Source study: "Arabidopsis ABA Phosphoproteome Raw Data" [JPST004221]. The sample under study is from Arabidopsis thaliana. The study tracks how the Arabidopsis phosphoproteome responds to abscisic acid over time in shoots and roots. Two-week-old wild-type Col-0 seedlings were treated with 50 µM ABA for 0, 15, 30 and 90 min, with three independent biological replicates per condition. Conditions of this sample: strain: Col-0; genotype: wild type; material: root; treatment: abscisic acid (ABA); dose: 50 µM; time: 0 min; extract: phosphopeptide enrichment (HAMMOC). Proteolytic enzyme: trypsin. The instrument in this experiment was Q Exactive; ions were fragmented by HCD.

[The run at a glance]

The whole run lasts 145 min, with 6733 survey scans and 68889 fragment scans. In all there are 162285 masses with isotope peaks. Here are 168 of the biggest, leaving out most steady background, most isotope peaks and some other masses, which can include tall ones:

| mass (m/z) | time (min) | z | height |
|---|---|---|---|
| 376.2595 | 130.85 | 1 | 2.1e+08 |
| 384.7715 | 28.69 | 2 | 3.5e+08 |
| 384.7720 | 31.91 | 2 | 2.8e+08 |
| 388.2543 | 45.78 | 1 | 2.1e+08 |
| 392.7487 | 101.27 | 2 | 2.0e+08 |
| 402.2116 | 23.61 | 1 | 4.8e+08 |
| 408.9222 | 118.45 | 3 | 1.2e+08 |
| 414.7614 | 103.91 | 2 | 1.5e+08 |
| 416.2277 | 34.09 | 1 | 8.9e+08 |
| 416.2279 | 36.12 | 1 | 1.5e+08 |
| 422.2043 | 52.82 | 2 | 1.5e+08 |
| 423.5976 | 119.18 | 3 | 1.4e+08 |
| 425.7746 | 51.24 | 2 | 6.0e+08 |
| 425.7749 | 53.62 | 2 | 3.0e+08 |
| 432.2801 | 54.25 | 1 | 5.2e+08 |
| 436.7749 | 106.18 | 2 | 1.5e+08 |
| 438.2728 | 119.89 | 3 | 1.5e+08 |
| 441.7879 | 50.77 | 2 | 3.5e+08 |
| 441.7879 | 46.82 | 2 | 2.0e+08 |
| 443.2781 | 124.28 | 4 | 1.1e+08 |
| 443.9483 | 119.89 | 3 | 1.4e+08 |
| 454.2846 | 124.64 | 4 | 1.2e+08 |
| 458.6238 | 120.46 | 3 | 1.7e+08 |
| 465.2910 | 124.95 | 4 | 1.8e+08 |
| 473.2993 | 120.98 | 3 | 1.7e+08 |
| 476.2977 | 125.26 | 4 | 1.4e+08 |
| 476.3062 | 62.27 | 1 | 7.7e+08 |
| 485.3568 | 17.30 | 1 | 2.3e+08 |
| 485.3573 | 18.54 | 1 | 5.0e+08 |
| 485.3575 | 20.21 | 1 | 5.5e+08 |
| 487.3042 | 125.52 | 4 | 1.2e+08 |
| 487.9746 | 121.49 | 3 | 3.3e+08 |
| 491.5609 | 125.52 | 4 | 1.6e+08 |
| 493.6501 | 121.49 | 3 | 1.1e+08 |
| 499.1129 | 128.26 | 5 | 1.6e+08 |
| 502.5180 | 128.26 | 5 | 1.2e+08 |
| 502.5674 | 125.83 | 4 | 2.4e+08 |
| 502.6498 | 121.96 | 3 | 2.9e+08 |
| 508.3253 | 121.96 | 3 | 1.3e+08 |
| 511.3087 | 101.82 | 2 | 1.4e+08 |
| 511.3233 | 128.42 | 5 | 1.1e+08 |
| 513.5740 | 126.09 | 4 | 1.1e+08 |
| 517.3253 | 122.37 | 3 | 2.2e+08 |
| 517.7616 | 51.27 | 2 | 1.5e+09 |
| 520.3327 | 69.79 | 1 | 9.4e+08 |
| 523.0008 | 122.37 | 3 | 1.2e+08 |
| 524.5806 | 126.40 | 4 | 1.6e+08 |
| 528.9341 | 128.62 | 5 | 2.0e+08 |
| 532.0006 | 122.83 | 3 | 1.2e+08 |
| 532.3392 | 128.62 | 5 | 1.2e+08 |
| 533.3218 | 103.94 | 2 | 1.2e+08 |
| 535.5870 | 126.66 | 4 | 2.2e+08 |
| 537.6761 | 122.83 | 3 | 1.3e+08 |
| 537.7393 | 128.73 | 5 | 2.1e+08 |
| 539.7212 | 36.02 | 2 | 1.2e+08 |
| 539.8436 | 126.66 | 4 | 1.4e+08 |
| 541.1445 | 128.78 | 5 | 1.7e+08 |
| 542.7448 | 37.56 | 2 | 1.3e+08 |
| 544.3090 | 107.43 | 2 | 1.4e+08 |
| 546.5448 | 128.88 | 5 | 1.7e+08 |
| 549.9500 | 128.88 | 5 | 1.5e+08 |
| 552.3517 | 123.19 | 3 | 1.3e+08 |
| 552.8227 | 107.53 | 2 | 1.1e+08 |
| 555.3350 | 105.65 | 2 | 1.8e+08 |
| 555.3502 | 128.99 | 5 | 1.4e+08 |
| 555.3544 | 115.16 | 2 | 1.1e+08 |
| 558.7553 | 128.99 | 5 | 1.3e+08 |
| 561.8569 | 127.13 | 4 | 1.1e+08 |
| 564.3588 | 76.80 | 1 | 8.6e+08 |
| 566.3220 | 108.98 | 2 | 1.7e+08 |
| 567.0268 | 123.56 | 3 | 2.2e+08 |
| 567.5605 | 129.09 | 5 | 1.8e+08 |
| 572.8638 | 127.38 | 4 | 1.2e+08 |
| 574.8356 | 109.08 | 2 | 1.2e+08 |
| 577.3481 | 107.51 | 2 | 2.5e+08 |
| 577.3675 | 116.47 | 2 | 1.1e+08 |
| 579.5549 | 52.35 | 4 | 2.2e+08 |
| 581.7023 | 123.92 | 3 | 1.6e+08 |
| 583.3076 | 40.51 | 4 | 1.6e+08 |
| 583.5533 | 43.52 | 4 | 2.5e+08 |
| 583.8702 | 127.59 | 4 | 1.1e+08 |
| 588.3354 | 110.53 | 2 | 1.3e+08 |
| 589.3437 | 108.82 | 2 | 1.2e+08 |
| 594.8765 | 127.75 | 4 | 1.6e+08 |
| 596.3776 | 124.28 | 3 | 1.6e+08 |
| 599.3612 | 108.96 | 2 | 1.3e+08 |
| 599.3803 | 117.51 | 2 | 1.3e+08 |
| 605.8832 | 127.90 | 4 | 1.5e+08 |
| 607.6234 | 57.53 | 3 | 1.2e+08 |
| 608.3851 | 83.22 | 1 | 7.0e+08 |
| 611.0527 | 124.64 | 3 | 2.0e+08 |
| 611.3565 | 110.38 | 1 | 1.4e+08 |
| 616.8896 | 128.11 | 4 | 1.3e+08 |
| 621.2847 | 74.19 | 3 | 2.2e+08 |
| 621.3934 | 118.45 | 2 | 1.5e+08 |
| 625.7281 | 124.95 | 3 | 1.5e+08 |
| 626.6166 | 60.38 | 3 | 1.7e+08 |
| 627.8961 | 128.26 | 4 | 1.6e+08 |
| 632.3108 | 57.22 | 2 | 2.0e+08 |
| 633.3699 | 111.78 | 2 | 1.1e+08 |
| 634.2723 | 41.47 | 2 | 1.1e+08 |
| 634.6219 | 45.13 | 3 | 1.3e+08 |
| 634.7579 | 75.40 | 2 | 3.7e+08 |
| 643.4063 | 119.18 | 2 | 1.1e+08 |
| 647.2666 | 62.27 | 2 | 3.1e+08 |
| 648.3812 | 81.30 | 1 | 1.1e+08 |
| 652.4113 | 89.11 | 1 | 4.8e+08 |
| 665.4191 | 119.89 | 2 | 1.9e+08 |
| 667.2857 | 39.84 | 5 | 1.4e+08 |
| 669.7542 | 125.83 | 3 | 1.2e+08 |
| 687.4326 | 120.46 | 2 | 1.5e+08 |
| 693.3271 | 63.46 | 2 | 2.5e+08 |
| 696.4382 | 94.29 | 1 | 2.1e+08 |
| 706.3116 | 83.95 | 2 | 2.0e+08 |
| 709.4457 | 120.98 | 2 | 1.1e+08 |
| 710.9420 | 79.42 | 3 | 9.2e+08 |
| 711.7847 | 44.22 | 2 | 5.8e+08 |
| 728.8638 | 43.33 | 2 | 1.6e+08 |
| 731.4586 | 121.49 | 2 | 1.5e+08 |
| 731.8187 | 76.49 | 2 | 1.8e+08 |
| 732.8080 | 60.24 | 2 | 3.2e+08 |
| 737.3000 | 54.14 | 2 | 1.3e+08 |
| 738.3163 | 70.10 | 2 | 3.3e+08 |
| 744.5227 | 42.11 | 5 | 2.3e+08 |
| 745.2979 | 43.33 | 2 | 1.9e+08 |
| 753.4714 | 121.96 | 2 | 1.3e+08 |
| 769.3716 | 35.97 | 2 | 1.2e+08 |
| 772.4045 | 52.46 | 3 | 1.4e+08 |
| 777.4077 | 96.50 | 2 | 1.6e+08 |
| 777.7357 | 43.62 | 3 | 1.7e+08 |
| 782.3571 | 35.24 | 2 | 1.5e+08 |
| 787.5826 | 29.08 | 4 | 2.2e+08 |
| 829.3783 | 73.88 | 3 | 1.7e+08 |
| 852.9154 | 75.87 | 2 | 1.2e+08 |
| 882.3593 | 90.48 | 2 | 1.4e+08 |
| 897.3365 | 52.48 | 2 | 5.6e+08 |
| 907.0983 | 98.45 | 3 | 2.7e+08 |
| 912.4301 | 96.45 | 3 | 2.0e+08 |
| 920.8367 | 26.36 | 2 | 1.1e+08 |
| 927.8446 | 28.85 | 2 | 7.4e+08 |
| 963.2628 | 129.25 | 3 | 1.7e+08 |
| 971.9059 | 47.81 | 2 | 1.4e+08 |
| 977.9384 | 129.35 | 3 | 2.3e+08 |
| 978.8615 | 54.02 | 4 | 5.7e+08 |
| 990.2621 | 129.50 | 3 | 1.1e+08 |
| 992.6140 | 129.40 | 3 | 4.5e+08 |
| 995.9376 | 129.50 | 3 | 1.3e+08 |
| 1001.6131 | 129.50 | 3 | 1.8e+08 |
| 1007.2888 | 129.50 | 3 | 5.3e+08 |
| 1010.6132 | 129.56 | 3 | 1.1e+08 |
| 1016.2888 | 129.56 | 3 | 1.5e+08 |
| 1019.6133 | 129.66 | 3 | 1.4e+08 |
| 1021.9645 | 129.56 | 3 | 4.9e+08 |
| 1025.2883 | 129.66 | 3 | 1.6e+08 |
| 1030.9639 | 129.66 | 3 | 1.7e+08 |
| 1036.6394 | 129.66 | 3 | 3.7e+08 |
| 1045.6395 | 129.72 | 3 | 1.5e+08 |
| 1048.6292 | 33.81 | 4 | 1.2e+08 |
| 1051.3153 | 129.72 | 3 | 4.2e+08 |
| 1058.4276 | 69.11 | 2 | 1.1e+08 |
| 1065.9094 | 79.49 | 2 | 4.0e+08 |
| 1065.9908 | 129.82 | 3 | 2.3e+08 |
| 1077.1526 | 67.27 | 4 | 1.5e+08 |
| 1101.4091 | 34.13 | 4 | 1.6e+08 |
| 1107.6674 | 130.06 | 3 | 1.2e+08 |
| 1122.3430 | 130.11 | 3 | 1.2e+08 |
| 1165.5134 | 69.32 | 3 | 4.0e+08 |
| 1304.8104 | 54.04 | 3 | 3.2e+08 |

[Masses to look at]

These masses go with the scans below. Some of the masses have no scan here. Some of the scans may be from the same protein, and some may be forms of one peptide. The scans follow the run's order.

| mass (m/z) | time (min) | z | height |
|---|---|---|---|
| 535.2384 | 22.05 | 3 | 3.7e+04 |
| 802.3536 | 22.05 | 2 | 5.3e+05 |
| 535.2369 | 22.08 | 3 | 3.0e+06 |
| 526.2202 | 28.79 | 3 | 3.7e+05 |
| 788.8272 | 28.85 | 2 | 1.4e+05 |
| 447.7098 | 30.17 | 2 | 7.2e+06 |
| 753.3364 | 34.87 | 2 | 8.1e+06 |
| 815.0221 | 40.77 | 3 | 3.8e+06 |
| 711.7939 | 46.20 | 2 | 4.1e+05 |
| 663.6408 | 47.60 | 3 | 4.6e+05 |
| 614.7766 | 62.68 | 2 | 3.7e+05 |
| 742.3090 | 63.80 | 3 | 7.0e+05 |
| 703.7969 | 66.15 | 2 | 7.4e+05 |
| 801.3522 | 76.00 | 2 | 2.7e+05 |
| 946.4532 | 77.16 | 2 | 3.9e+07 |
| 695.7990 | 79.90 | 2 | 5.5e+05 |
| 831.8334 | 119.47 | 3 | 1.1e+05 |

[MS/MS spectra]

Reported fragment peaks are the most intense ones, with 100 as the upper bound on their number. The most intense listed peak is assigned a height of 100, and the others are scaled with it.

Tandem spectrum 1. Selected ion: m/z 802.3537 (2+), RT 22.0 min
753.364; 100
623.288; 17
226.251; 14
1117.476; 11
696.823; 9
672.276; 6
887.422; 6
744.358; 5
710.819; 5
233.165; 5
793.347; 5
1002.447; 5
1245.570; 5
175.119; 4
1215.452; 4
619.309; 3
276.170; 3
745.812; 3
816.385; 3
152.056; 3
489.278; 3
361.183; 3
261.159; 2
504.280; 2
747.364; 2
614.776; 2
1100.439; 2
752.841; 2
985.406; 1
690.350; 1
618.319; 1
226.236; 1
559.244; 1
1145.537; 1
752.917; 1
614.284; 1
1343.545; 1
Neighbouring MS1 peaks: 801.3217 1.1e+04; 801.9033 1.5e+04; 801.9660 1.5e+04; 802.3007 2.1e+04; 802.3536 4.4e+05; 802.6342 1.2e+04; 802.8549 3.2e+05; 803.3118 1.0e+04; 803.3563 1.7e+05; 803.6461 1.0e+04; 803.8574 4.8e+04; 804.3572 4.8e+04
Fragment ions:
y1 175.119
a2 233.165
b2 261.159
internal-FK 276.170
y3 361.183
y4 489.278
b4 504.280
y10-H3PO4++ 559.244
y5 618.319
b5 619.309
y11-H3PO4++ 623.288
y11++ 672.276
b6 690.350
y12-H3PO4++ 696.823
y12++ 745.812
y6 747.364
p-H3PO4++ 753.364
p-H2O++ 793.347
y7-H3PO4 816.385
y8-H3PO4 887.422
y8 985.406
y9-H3PO4 1002.447
y10-H3PO4 1117.476
b10-H3PO4 1145.537
y10 1215.452
y11-H3PO4 1245.570
y11 1343.545
Suggested sequence: IFKDDAS(ph)EEKGER, 0.99
Source protein: T-complex protein 1 subunit beta (CCT2, Q940P8)

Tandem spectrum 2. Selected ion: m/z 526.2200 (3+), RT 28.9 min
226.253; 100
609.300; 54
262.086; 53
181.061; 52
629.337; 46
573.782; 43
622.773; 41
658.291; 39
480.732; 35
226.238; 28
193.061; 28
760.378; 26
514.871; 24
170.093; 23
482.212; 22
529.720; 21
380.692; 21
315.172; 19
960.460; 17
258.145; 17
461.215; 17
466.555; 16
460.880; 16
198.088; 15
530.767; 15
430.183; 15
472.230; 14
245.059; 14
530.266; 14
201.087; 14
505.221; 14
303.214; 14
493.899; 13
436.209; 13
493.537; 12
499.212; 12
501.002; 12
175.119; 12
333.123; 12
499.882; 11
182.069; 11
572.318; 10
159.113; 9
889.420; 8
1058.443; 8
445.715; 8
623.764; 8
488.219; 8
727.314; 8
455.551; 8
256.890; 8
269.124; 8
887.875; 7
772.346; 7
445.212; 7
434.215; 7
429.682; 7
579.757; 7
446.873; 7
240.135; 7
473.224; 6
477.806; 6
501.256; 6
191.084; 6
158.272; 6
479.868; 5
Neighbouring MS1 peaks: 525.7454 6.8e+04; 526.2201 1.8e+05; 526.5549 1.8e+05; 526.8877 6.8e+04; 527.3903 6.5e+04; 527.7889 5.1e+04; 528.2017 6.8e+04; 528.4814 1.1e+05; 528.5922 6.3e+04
Fragment ions:
y1 175.119
b2-CH4SO 198.088
internal-AE 201.087
internal-EK-H2O 240.135
b2-NH3 245.059
internal-EK 258.145
b2 262.086
b3-CH4SO 269.124
y2 303.214
y6-H3PO4++ 315.172
b3 333.123
y7-H3PO4++ 380.692
y7++ 429.682
y8-H3PO4++ 445.212
y8-H3PO4++ iso1 445.715
y9-H3PO4++ 480.732
y9++ 529.720
y10-H3PO4++ 530.266
y10-H3PO4++ iso1 530.767
y5-H3PO4 572.318
y11-H3PO4++ 573.782
y12-H3PO4++ 609.300
y11++ 622.773
y6-H3PO4 629.337
y12++ 658.291
y6 727.314
y7-H3PO4 760.378
y8-H3PO4 889.420
y9-H3PO4 960.460
y9 1058.443
Suggested sequence: NM(ox)ASVAEMGS(ph)AEKR, 0.99
Source protein: Transcription factor GTE7 (GTE7, Q7Y214)

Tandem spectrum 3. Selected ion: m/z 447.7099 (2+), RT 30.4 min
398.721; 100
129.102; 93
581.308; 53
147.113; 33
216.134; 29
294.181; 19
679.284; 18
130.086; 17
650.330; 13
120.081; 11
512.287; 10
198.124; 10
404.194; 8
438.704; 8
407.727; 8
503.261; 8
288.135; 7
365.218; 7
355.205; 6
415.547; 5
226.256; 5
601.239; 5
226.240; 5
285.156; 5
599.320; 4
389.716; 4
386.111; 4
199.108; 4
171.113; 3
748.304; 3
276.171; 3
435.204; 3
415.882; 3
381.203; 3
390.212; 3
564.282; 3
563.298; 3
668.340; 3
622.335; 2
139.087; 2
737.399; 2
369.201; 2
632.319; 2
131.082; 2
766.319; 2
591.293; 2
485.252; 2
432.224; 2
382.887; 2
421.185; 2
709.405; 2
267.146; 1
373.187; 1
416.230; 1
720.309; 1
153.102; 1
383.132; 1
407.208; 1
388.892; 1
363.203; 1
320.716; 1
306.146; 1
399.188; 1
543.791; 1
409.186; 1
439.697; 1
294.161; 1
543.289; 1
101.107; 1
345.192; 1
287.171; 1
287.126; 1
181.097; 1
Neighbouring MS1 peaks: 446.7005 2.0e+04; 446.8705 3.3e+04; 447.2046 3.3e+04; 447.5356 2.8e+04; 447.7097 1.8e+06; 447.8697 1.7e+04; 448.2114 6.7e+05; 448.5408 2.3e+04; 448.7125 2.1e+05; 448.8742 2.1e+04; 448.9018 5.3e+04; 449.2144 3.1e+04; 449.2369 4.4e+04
Fragment ions:
imm. K 101.107
imm. F 120.081
y1-H2O 129.102
y1-NH3 130.086
y1 147.113
b2-H2O 198.124
b2-NH3 199.108
b2 216.134
y2-H2O 276.171
b3-H3PO4 285.156
y2 294.181
y6-H3PO4++ 355.205
y3 365.218
b3 383.132
internal-S(ph)FA 386.111
p-H3PO4++ 398.721
y6++ 404.194
b4-H3PO4 432.224
p-H2O++ 438.704
b5-H3PO4 503.261
y4 512.287
y5-H3PO4 581.308
b5 601.239
b6-H3PO4 650.330
y5 679.284
y6-H3PO4 709.405
a6 720.309
b6 748.304
Suggested sequence: SKS(ph)FAFK, 0.99
Source protein: non-specific serine/threonine protein kinase (AT9943_LOCUS10631, A0A7G2EMW4)

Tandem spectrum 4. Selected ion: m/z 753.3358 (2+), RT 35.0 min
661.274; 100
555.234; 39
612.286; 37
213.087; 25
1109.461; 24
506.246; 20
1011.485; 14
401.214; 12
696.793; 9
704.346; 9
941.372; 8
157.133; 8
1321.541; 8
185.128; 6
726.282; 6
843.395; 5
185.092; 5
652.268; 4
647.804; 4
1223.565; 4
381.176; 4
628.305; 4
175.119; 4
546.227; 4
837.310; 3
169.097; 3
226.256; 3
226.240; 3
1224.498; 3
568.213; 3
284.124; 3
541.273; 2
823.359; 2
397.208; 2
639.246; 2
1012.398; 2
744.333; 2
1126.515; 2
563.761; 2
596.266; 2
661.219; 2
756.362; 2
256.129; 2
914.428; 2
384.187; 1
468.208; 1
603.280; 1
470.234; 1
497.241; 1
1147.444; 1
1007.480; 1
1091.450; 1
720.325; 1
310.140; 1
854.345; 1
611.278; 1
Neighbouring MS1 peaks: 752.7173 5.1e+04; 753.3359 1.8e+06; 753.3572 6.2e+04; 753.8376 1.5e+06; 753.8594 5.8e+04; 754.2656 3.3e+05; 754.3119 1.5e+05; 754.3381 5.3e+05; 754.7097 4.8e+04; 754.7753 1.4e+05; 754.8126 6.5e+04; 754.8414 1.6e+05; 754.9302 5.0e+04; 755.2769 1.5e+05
Fragment ions:
a2 157.133
internal-AP 169.097
y1 175.119
internal-PD-CO 185.092
b2 185.128
internal-PD 213.087
internal-PAS 256.129
internal-APD 284.124
internal-PDP 310.140
internal-APDP 381.176
y3-NH3 384.187
b4 397.208
y3 401.214
internal-PDPAS 468.208
y4-H3PO4 470.234
y10-H3PO4++ 506.246
y5-H3PO4 541.273
y10-H2O++ 546.227
y10++ 555.234
y11-H3PO4++ 563.761
y4 568.213
internal-PDPASQ 596.266
y12-H3PO4++ 612.286
y6-H3PO4 628.305
y5 639.246
y13-H3PO4++ 647.804
y12-H2O++ 652.268
y12++ 661.274
y13++ 696.793
p-H3PO4++ 704.346
y6 726.282
p-H2O++ 744.333
y7-H3PO4 756.362
y7-NH3 837.310
y8-H3PO4 843.395
y7 854.345
y9-H3PO4 914.428
y8 941.372
b11-H3PO4 1007.480
y10-H3PO4 1011.485
y10-H2O 1091.450
y10 1109.461
y11-H3PO4 1126.515
y12-H3PO4 1223.565
y11 1224.498
y12 1321.541
Suggested sequence: LAPDPASQSAS(ph)PER, 0.99
Source protein: non-specific serine/threonine protein kinase (AT9943_LOCUS10631, A0A7G2EMW4)

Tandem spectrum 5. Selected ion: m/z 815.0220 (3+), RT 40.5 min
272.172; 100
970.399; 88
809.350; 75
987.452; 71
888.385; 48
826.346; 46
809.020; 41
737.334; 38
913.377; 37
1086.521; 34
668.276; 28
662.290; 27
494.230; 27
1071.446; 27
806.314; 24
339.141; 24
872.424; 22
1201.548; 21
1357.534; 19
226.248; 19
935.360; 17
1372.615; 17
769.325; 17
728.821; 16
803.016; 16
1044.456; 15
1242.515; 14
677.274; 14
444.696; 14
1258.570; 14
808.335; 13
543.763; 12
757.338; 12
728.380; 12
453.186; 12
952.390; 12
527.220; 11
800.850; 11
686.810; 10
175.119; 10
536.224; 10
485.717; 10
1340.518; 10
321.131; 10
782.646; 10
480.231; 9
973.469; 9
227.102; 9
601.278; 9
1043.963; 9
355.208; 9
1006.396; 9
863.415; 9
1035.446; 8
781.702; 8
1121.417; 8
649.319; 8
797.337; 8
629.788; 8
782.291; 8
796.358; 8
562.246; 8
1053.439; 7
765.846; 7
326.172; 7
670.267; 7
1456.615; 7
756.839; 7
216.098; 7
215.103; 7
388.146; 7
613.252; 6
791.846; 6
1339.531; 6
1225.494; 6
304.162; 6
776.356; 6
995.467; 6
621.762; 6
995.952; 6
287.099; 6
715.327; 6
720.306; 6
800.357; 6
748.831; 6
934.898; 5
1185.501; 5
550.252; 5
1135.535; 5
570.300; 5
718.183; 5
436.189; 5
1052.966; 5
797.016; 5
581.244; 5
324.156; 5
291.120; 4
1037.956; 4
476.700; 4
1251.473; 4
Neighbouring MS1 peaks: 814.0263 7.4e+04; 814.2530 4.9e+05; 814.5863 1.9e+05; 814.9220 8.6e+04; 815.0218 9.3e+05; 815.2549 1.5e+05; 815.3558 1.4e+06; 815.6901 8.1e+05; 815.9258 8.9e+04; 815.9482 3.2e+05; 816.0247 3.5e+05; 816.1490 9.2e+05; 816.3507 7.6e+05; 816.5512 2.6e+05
Fragment ions:
y1 175.119
internal-VD 215.103
internal-NT 216.098
internal-PE 227.102
y2 272.172
internal-DGN 287.099
b3-H2O 321.131
internal-PPE 324.156
internal-PEV 326.172
b3 339.141
y3-H3PO4 355.208
internal-DGNT 388.146
b8++ 444.696
y3 453.186
y9-H2O++ 476.700
b9-NH3++ 485.717
b9++ 494.230
y10-H2O++ 527.220
y10++ 536.224
b10++ 543.763
internal-PPEPE 550.252
y5-H3PO4 570.300
y4 581.244
b11++ 601.278
y12-NH3++ 613.252
y12++ 621.762
b12++ 629.788
internal-PPEPEV 649.319
b6 662.290
y5 668.276
y13-H2O++ 670.267
b13++ 686.810
b14++ 737.334
b15-H2O++ 756.839
b15-NH3++ 757.338
b15++ 765.846
y6 769.325
b16-H2O++ 800.357
b16-NH3++ 800.850
y7-H2O 808.335
p-H2O+++ 809.020
p-H2O+++ iso1 809.350
y7 826.346
y9-H3PO4 872.424
b8 888.385
y8 913.377
y9-H2O 952.390
y9 970.399
y10-H3PO4 973.469
b9 987.452
y20-H2O++ 1043.963
y20-NH3++ 1044.456
y20++ 1052.966
y10-H2O 1053.439
y10 1071.446
b10 1086.521
b11 1201.548
y12-NH3 1225.494
y12 1242.515
b12 1258.570
y13-H2O 1339.531
y13-NH3 1340.518
y13 1357.534
b13 1372.615
y14 1456.615
Suggested sequence: NSHPPEPEVVDGNTGSGTSQT(ph)PR, 0.99
Source protein: Probable protein S-acyltransferase 6 (PAT06, Q9FLM3)

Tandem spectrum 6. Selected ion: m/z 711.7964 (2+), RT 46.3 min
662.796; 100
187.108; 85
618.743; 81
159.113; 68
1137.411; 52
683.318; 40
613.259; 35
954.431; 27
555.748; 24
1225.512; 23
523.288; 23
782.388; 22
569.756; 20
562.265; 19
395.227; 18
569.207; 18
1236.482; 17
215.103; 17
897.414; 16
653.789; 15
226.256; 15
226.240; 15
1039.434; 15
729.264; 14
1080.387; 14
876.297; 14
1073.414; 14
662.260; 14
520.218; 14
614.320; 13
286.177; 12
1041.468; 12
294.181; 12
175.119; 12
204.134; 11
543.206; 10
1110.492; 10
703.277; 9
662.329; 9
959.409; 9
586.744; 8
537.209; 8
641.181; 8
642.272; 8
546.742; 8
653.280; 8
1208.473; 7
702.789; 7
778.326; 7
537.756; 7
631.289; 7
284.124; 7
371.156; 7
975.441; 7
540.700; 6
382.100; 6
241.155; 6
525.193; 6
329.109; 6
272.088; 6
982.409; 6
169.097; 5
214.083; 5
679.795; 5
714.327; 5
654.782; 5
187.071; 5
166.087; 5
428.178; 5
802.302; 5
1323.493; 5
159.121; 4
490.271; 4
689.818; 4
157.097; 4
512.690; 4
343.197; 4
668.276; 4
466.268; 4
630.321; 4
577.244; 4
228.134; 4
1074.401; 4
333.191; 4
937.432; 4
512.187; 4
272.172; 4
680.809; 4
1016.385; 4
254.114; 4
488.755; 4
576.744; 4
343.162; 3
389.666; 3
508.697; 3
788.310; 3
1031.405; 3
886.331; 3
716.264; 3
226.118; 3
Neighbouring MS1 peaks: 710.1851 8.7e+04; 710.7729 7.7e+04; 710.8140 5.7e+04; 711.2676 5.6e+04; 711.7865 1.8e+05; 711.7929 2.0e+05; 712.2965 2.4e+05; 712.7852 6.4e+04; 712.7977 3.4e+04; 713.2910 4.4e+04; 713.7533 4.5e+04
Fragment ions:
internal-VG 157.097
a2 159.113
b2-H2O 169.097
b2 187.108
y2 204.134
b3 286.177
b4 343.197
y7-H3PO4++ 389.666
y9-CH4SO++ 508.697
y8++ 512.187
y8++ iso1 512.690
y10-H3PO4++ 520.218
y10-CH4SO++ 537.209
y9++ 540.700
y5 562.265
y10++ 569.207
y11-H3PO4++ 569.756
y11-CH4SO++ 586.744
y11++ 618.743
b7-CH4SO 630.321
y6-H3PO4 631.289
y12++ 668.276
p-CH4SO++ 679.795
p-H2O++ 702.789
p-NH3++ 703.277
y6 729.264
y7-H3PO4 778.326
y7 876.297
y9-H3PO4 982.409
y9-CH4SO 1016.385
y10-H3PO4 1039.434
y10-CH4SO 1073.414
y9 1080.387
y10 1137.411
y11 1236.482
Suggested sequence: SVVGGFM(ox)S(ph)PNM(ox)GK, 0.99
Source protein: Probable protein S-acyltransferase 6 (PAT06, Q9FLM3)

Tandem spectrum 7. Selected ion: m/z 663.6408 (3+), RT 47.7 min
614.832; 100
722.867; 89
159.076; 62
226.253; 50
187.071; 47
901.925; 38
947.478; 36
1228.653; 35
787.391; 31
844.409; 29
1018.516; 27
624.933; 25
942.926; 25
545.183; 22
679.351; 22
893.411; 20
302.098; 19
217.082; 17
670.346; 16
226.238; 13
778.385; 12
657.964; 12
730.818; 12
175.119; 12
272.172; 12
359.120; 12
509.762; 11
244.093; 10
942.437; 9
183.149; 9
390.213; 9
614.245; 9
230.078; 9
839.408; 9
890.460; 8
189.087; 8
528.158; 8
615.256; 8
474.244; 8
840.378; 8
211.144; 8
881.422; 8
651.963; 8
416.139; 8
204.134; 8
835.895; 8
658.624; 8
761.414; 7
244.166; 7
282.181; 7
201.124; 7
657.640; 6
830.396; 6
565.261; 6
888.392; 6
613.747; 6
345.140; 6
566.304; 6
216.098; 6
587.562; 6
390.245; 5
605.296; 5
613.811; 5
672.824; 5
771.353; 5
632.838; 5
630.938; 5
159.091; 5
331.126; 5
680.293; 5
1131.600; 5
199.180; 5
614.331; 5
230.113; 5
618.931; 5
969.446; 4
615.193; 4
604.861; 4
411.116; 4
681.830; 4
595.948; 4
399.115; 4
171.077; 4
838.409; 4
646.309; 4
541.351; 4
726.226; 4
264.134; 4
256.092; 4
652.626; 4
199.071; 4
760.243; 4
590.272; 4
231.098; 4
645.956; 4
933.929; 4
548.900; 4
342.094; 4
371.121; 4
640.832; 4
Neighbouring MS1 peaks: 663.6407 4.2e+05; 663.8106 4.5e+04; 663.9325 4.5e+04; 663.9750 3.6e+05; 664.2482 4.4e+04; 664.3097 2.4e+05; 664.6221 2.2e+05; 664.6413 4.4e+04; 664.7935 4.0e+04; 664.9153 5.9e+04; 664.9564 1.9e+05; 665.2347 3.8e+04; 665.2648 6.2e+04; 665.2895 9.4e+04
Fragment ions:
a2 159.076
y1 175.119
internal-PL-CO 183.149
b2 187.071
internal-ES-CO 189.087
internal-ES-H2O 199.071
internal-IS 201.124
internal-PL 211.144
internal-NE-CO 216.098
internal-ES 217.082
internal-DN 230.078
internal-NE 244.093
internal-PLA 282.181
b3 302.098
internal-NES 331.126
internal-DNE 359.120
y3 390.245
b4-NH3 399.115
b4 416.139
y8++ 474.244
y9++ 509.762
b5-NH3 528.158
b5 545.183
y10++ 566.304
y11++ 614.832
b6-NH3 615.193
p-H2O+++ 657.640
p-NH3+++ 657.964
y12-H2O++ 670.346
y12++ 679.351
y13++ 722.867
y6 761.414
y14-H2O++ 778.385
y14++ 787.391
y15-NH3++ 835.895
y15++ 844.409
y7 890.460
y16-NH3++ 893.411
y16++ 901.925
y8 947.478
y9 1018.516
y10 1131.600
y11 1228.653
Suggested sequence: DADNESEPLAGEEEISKR, 0.99
Source protein: Alpha-aminoadipic semialdehyde synthase (LKR/SDH, Q9SMZ4)

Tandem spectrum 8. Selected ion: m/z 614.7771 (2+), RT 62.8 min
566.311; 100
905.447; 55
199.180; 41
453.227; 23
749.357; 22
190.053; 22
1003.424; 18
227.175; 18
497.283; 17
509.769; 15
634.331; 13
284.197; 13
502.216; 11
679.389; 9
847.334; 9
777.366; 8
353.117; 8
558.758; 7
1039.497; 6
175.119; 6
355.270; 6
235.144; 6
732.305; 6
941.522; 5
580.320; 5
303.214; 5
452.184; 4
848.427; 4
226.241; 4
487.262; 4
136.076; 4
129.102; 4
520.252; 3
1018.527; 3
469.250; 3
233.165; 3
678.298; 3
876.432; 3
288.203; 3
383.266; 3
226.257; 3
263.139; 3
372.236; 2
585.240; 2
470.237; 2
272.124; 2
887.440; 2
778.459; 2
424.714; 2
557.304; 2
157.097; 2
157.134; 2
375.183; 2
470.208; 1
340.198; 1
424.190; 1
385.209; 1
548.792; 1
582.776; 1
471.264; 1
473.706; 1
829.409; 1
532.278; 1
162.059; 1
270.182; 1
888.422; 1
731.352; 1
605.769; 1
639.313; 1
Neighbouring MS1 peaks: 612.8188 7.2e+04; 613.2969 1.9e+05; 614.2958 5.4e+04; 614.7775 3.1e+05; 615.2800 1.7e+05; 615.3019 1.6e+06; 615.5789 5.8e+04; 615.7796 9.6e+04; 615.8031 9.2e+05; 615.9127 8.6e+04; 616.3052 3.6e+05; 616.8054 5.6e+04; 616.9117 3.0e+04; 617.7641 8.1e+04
Fragment ions:
imm. Y 136.076
a1 162.059
y1 175.119
b1 190.053
y6-H3PO4++ 340.198
b2 353.117
a3 424.190
b3 452.184
y8-H3PO4++ 471.264
y4 497.283
y8++ 520.252
y5-H3PO4 580.320
p-CH4SO++ 582.776
p-H2O++ 605.769
y5 678.298
y6-H3PO4 679.389
y6 777.366
y7-H3PO4 778.459
y7 876.432
y8-H3PO4 941.522
y8 1039.497
Suggested sequence: (ac)-M(ox)YVVT(ph)PPQR, 0.99
Source protein: Probable protein S-acyltransferase 6 (PAT06, Q9FLM3)

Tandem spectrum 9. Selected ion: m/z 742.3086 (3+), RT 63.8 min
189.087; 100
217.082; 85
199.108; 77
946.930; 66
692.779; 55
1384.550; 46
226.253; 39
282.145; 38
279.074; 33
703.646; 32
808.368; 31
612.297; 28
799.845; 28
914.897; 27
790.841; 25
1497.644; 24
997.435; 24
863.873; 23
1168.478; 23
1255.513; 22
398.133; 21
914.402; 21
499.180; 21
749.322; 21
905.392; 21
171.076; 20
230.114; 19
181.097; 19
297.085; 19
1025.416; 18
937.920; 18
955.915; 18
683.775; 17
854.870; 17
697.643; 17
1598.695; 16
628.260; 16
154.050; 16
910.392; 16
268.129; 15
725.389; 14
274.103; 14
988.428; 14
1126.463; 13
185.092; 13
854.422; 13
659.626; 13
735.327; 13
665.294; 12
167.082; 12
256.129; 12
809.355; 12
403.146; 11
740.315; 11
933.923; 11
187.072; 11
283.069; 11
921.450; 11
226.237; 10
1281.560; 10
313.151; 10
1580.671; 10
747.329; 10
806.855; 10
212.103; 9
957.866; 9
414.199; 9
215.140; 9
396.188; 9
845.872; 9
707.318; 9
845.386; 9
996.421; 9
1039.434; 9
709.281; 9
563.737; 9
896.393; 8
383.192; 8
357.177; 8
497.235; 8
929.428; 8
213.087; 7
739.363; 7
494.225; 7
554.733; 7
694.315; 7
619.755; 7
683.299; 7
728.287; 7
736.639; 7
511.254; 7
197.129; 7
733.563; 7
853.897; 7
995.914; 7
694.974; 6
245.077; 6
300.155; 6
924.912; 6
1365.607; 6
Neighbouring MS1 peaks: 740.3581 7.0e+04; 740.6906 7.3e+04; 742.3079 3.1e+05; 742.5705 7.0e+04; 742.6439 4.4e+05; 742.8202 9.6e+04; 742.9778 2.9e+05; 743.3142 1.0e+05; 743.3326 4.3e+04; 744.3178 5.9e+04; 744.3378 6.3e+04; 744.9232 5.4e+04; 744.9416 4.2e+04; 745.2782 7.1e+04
Fragment ions:
internal-EG 187.072
a2 189.087
internal-LT-H2O 197.129
y2-H3PO4 199.108
internal-TQ-H2O 212.103
internal-LT 215.140
b2 217.082
internal-TQ 230.114
b3 274.103
y2-H2O 279.074
internal-TT(ph) 283.069
y2 297.085
y3-H3PO4 300.155
y3 398.133
b4 403.146
y4 499.180
b10-H2O++ 554.733
b10++ 563.737
b11++ 628.260
b12-H2O++ 683.775
b12++ 692.779
y6 728.287
p-NH3+++ 736.639
b13-H2O++ 740.315
b13++ 749.322
b14-H2O++ 790.841
b14++ 799.845
b15-H2O++ 854.870
b15++ 863.873
b16-H2O++ 905.392
b8 910.392
b16++ 914.402
b16++ iso1 914.897
b17-H2O++ 955.915
y17-H2O++ 995.914
y17-H2O++ iso1 996.421
b9 1025.416
b10 1126.463
b11 1255.513
b12 1384.550
b13 1497.644
b14-H2O 1580.671
b14 1598.695
Suggested sequence: SEGEQEHLDTEELTQTTT(ph)P, 0.98
Source protein: Probable leucine-rich repeat receptor-like protein kinase At5g63930 (At5g63930, Q9LVP0)

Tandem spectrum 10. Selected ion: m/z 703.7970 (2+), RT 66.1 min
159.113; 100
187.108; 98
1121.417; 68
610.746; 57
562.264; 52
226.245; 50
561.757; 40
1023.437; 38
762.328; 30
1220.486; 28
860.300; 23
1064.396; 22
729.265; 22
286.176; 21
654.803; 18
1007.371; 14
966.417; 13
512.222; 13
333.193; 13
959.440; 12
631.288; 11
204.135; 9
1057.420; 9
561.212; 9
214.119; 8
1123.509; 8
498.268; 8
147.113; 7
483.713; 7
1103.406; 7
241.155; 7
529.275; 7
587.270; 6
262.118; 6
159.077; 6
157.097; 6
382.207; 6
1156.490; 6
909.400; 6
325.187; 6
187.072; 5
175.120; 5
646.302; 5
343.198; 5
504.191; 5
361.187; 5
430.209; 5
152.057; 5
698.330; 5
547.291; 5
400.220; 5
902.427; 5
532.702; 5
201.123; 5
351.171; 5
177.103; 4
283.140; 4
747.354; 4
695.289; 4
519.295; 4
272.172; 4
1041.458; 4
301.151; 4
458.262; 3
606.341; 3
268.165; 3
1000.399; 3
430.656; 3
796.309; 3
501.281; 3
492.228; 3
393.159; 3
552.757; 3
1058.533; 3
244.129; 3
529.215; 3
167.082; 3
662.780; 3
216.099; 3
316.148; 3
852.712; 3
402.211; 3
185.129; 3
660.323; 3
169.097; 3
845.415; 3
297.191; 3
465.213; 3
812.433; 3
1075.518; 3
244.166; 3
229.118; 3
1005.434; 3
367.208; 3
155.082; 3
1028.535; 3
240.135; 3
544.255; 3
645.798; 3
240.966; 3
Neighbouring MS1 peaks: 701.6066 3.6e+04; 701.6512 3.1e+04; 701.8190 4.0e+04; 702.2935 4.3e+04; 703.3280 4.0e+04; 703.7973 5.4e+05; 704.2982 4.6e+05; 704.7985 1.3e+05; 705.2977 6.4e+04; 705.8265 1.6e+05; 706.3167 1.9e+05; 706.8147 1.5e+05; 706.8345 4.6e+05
Relative to scan 6, this peptide measures about 16.00 Da lighter. Recurring here: scan 6's b2, b3, b4, y2, y5 and y6. Shifted by that mass, divided by the ion's charge: scan 6's y7 to 860.300, y8++ to 504.191, y9 to 1064.396, y9++ to 532.702, y10 to 1121.417.
Fragment ions:
y1 147.113
internal-VG 157.097
a2 159.113
b2-H2O 169.097
b2 187.108
y2 204.135
internal-VGG 214.119
internal-GGF 262.118
b3-H2O 268.165
b3 286.176
y6-H3PO4++ 316.148
b4-H2O 325.187
b4 343.198
y3 351.171
internal-VGGF 361.187
b5-H2O 382.207
internal-GGFM 393.159
b5 400.220
y7++ 430.656
y4 465.213
y9-H3PO4++ 483.713
y5-CH4SO 498.268
y8++ 504.191
y10-H3PO4++ 512.222
a6 519.295
y10-CH4SO++ 529.215
b6-H2O 529.275
y9++ 532.702
b6 547.291
y10++ 561.212
y11-H3PO4++ 561.757
y5 562.264
y11++ 610.746
y6-H3PO4 631.288
p-H3PO4++ 654.803
b7-H2O 660.323
p-NH3++ 695.289
y6 729.265
b8-H3PO4 747.354
y7-H3PO4 762.328
y7-CH4SO 796.309
y7 860.300
y8-H3PO4 909.400
y9-H3PO4 966.417
y9-CH4SO 1000.399
y8 1007.371
y10-H3PO4 1023.437
y10-CH4SO 1057.420
y9 1064.396
y10-H2O 1103.406
y10 1121.417
y11-CH4SO 1156.490
y11 1220.486
Suggested sequence: SVVGGFMS(ph)PNM(ox)GK, 0.99
Source protein: Probable protein S-acyltransferase 6 (PAT06, Q9FLM3)

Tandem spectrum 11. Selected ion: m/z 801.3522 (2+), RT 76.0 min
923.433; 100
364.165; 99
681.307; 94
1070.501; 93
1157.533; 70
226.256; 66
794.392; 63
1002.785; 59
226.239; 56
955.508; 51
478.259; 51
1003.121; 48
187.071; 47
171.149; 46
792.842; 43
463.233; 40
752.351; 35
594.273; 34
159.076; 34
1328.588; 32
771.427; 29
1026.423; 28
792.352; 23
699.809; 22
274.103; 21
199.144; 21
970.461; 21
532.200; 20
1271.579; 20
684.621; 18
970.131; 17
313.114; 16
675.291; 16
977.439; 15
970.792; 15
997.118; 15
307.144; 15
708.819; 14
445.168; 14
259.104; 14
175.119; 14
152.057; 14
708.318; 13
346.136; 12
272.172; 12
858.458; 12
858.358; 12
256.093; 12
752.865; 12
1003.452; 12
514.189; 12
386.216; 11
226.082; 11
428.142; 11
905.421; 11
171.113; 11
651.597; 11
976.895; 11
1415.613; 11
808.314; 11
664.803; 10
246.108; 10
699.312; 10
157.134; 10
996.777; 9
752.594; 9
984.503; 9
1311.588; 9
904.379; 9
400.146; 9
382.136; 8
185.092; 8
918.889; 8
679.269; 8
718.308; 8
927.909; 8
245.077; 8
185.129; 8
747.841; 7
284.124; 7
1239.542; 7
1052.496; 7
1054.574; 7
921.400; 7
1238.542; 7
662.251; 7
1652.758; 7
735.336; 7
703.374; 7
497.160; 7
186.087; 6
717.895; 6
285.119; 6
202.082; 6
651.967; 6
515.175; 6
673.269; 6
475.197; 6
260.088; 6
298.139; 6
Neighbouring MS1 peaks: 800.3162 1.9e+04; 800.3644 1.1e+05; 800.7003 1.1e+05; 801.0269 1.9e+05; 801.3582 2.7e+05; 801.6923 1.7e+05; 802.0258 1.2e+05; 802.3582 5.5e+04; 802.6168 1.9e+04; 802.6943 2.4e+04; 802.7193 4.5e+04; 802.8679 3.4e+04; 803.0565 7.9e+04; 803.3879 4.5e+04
Fragment ions:
a2 159.076
b2 187.071
internal-NS 202.082
a3 246.108
b3-H2O 256.093
internal-SGN 259.104
b3 274.103
y2 307.144
b4-H2O 313.114
internal-SGNS 346.136
y3 364.165
b5-NH3 428.142
b5 445.168
y4 463.233
b6-H2O 514.189
b6-NH3 515.175
b6 532.200
y5 594.273
y12++ 664.803
b7 679.269
y6 681.307
y13-H2O++ 699.312
y13-NH3++ 699.809
y13++ 708.318
y13++ iso1 708.819
p-H2O++ 792.352
p-NH3++ 792.842
y7 794.392
b8 808.314
y8-H2O 905.421
b9 921.400
y8 923.433
y9-H2O 1052.496
y9 1070.501
y10 1157.533
b12 1238.542
b12 iso1 1239.542
y11 1271.579
y12 1328.588
Suggested sequence: DASGNSFELSMVGC(cam)K, 0.99
Source protein: Phosphoethanolamine N-methyltransferase 2 (NMT2, Q944H0)

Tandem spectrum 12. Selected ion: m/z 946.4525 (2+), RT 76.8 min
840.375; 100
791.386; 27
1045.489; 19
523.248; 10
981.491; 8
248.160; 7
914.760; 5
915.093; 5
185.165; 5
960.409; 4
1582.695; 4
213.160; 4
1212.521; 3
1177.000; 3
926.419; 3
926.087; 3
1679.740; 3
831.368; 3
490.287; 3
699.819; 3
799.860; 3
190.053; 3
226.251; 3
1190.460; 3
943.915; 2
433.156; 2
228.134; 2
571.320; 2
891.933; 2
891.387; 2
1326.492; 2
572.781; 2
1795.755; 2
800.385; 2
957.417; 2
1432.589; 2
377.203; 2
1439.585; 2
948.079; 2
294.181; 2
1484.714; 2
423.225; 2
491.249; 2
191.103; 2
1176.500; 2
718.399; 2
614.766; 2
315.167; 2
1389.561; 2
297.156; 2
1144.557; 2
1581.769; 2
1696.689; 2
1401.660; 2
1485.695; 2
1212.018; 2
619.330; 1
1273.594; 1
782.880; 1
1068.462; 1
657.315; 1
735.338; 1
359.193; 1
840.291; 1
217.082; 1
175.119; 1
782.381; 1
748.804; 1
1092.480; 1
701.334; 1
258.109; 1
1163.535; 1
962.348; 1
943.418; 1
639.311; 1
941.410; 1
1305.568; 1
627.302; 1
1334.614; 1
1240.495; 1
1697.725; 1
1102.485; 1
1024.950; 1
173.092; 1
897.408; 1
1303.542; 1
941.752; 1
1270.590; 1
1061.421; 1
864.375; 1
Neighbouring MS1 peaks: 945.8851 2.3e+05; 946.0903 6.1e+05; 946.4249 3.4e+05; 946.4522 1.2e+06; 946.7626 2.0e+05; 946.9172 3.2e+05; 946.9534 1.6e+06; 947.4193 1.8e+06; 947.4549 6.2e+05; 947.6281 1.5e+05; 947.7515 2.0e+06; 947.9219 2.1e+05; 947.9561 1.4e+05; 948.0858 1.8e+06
Fragment ions:
a2 185.165
b2 213.160
y2 248.160
internal-EQ 258.109
internal-PPV 294.181
y3-H2O 359.193
y3 377.203
internal-PPVE 423.225
y4 490.287
y5 619.330
y6 718.399
y14-H3PO4++ 791.386
y14-H2O++ 831.368
y14++ 840.375
y10-NH3 1240.495
y13-H3PO4 1484.714
y14-H3PO4 1581.769
y13 1582.695
y14 1679.740
Suggested sequence: VLPPVEQES(ph)DVELETK, 0.90
Source protein: non-specific serine/threonine protein kinase (AT9943_LOCUS10631, A0A7G2EMW4)

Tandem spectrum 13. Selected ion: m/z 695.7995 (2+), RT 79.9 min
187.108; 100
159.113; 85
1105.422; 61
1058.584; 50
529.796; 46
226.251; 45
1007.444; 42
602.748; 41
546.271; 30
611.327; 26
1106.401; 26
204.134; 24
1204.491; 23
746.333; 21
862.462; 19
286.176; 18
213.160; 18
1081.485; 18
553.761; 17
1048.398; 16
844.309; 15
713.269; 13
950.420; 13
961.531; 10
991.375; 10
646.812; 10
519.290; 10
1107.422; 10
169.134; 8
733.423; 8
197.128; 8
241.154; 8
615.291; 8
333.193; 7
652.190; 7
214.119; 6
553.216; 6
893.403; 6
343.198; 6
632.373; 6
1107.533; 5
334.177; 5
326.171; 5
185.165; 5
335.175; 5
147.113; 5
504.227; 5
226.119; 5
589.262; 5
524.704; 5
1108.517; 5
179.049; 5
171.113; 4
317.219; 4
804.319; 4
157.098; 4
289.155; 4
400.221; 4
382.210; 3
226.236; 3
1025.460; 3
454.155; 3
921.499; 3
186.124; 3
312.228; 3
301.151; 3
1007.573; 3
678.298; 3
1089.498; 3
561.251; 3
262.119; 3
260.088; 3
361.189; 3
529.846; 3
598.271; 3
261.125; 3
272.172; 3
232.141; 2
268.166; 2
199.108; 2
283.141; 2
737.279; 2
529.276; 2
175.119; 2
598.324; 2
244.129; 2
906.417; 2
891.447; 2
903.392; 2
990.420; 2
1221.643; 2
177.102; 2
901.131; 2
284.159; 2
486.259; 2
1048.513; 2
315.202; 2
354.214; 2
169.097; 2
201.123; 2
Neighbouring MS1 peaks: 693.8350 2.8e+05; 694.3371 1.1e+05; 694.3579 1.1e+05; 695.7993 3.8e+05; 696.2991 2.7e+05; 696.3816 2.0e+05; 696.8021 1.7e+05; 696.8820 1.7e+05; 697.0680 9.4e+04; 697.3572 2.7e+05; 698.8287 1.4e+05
Against scan 10, the neutral mass is about 16.00 Da lighter. The peaks in common include that scan's b2, b3, b4, b5, y1 and y2. Moved by the same mass: that scan's y3 to 335.175, y5 to 546.271, y6 to 713.269, y7 to 844.309, y8 to 991.375.
Fragment ions:
y1 147.113
internal-VG 157.098
a2 159.113
b2-H2O 169.097
y2-H2O 186.124
b2 187.108
y2 204.134
internal-VGG 214.119
internal-GGF 262.119
b3-H2O 268.166
b3 286.176
a4 315.202
y3 335.175
b4 343.198
internal-VGGF 361.189
b5-H2O 382.210
b5 400.221
y10-H3PO4++ 504.227
y9++ 524.704
b6-H2O 529.276
y5 546.271
y10++ 553.216
y11-H3PO4++ 553.761
y11++ 602.748
y6-H3PO4 615.291
p-H3PO4++ 646.812
y6 713.269
y7-H3PO4 746.333
y7 844.309
y8-H3PO4 893.403
y9-H3PO4 950.420
y8 991.375
y10-H3PO4 1007.444
y9 1048.398
y10 1105.422
y11 1204.491
Suggested sequence: SVVGGFMS(ph)PNMGK, 0.99
Source protein: Probable protein S-acyltransferase 6 (PAT06, Q9FLM3)

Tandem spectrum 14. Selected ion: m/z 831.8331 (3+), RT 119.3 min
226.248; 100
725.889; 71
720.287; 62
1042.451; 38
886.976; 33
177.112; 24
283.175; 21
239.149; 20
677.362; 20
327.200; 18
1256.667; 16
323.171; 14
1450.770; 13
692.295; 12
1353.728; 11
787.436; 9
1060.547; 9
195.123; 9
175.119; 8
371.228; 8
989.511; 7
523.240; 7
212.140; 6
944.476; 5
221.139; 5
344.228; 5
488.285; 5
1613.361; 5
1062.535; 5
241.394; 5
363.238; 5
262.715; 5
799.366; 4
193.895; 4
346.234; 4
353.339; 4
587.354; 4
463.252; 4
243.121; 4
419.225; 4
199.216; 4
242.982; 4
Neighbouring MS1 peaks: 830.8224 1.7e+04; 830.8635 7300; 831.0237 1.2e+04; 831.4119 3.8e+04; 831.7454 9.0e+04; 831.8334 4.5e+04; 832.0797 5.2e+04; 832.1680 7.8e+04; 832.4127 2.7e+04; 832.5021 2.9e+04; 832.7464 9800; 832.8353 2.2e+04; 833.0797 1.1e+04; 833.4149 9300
Fragment ions: none made
Suggested sequence: unknown

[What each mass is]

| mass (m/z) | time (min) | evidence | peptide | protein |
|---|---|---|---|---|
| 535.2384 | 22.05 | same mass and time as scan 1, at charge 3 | IFKDDAS(ph)EEKGER | CCT2 |
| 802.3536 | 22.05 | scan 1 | IFKDDAS(ph)EEKGER | CCT2 |
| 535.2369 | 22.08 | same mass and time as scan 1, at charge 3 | IFKDDAS(ph)EEKGER | CCT2 |
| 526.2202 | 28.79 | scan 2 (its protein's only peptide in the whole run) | NM(ox)ASVAEMGS(ph)AEKR | GTE7 (rests on one peptide) |
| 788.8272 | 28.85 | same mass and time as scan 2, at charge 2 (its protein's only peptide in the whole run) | NM(ox)ASVAEMGS(ph)AEKR | GTE7 (rests on one peptide) |
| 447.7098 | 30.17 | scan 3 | SKS(ph)FAFK | non-specific serine/threonine protein kinase (A0A7G2EMW4) |
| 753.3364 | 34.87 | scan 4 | LAPDPASQSAS(ph)PER | non-specific serine/threonine protein kinase (A0A7G2EMW4) |
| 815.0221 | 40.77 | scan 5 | NSHPPEPEVVDGNTGSGTSQT(ph)PR | PAT06 |
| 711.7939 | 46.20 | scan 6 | SVVGGFM(ox)S(ph)PNM(ox)GK | PAT06 |
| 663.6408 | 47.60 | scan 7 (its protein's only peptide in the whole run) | DADNESEPLAGEEEISKR | LKR/SDH (rests on one peptide) |
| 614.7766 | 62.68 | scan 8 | (ac)-M(ox)YVVT(ph)PPQR | PAT06 |
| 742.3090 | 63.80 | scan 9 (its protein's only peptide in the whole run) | SEGEQEHLDTEELTQTTT(ph)P | At5g63930 (rests on one peptide) |
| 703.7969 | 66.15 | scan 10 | SVVGGFMS(ph)PNM(ox)GK | PAT06 |
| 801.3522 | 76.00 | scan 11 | DASGNSFELSMVGC(cam)K | NMT2 |
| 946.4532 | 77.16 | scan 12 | VLPPVEQES(ph)DVELETK | non-specific serine/threonine protein kinase (A0A7G2EMW4) |
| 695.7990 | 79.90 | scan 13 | SVVGGFMS(ph)PNMGK | PAT06 |
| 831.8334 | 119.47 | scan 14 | unassigned | - |

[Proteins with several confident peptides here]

- Scans 3, 4 and 12: 3 peptides of non-specific serine/threonine protein kinase (AT9943_LOCUS10631, A0A7G2EMW4). These scans cover residues 14-29, 568-574 and 868-881 of its 1026 residues.
- Scans 5, 6, 8, 10 and 13: 3 peptides of Probable protein S-acyltransferase 6 (PAT06, Q9FLM3). These scans cover residues 1-9, 108-130 and 318-330 of its 410 residues.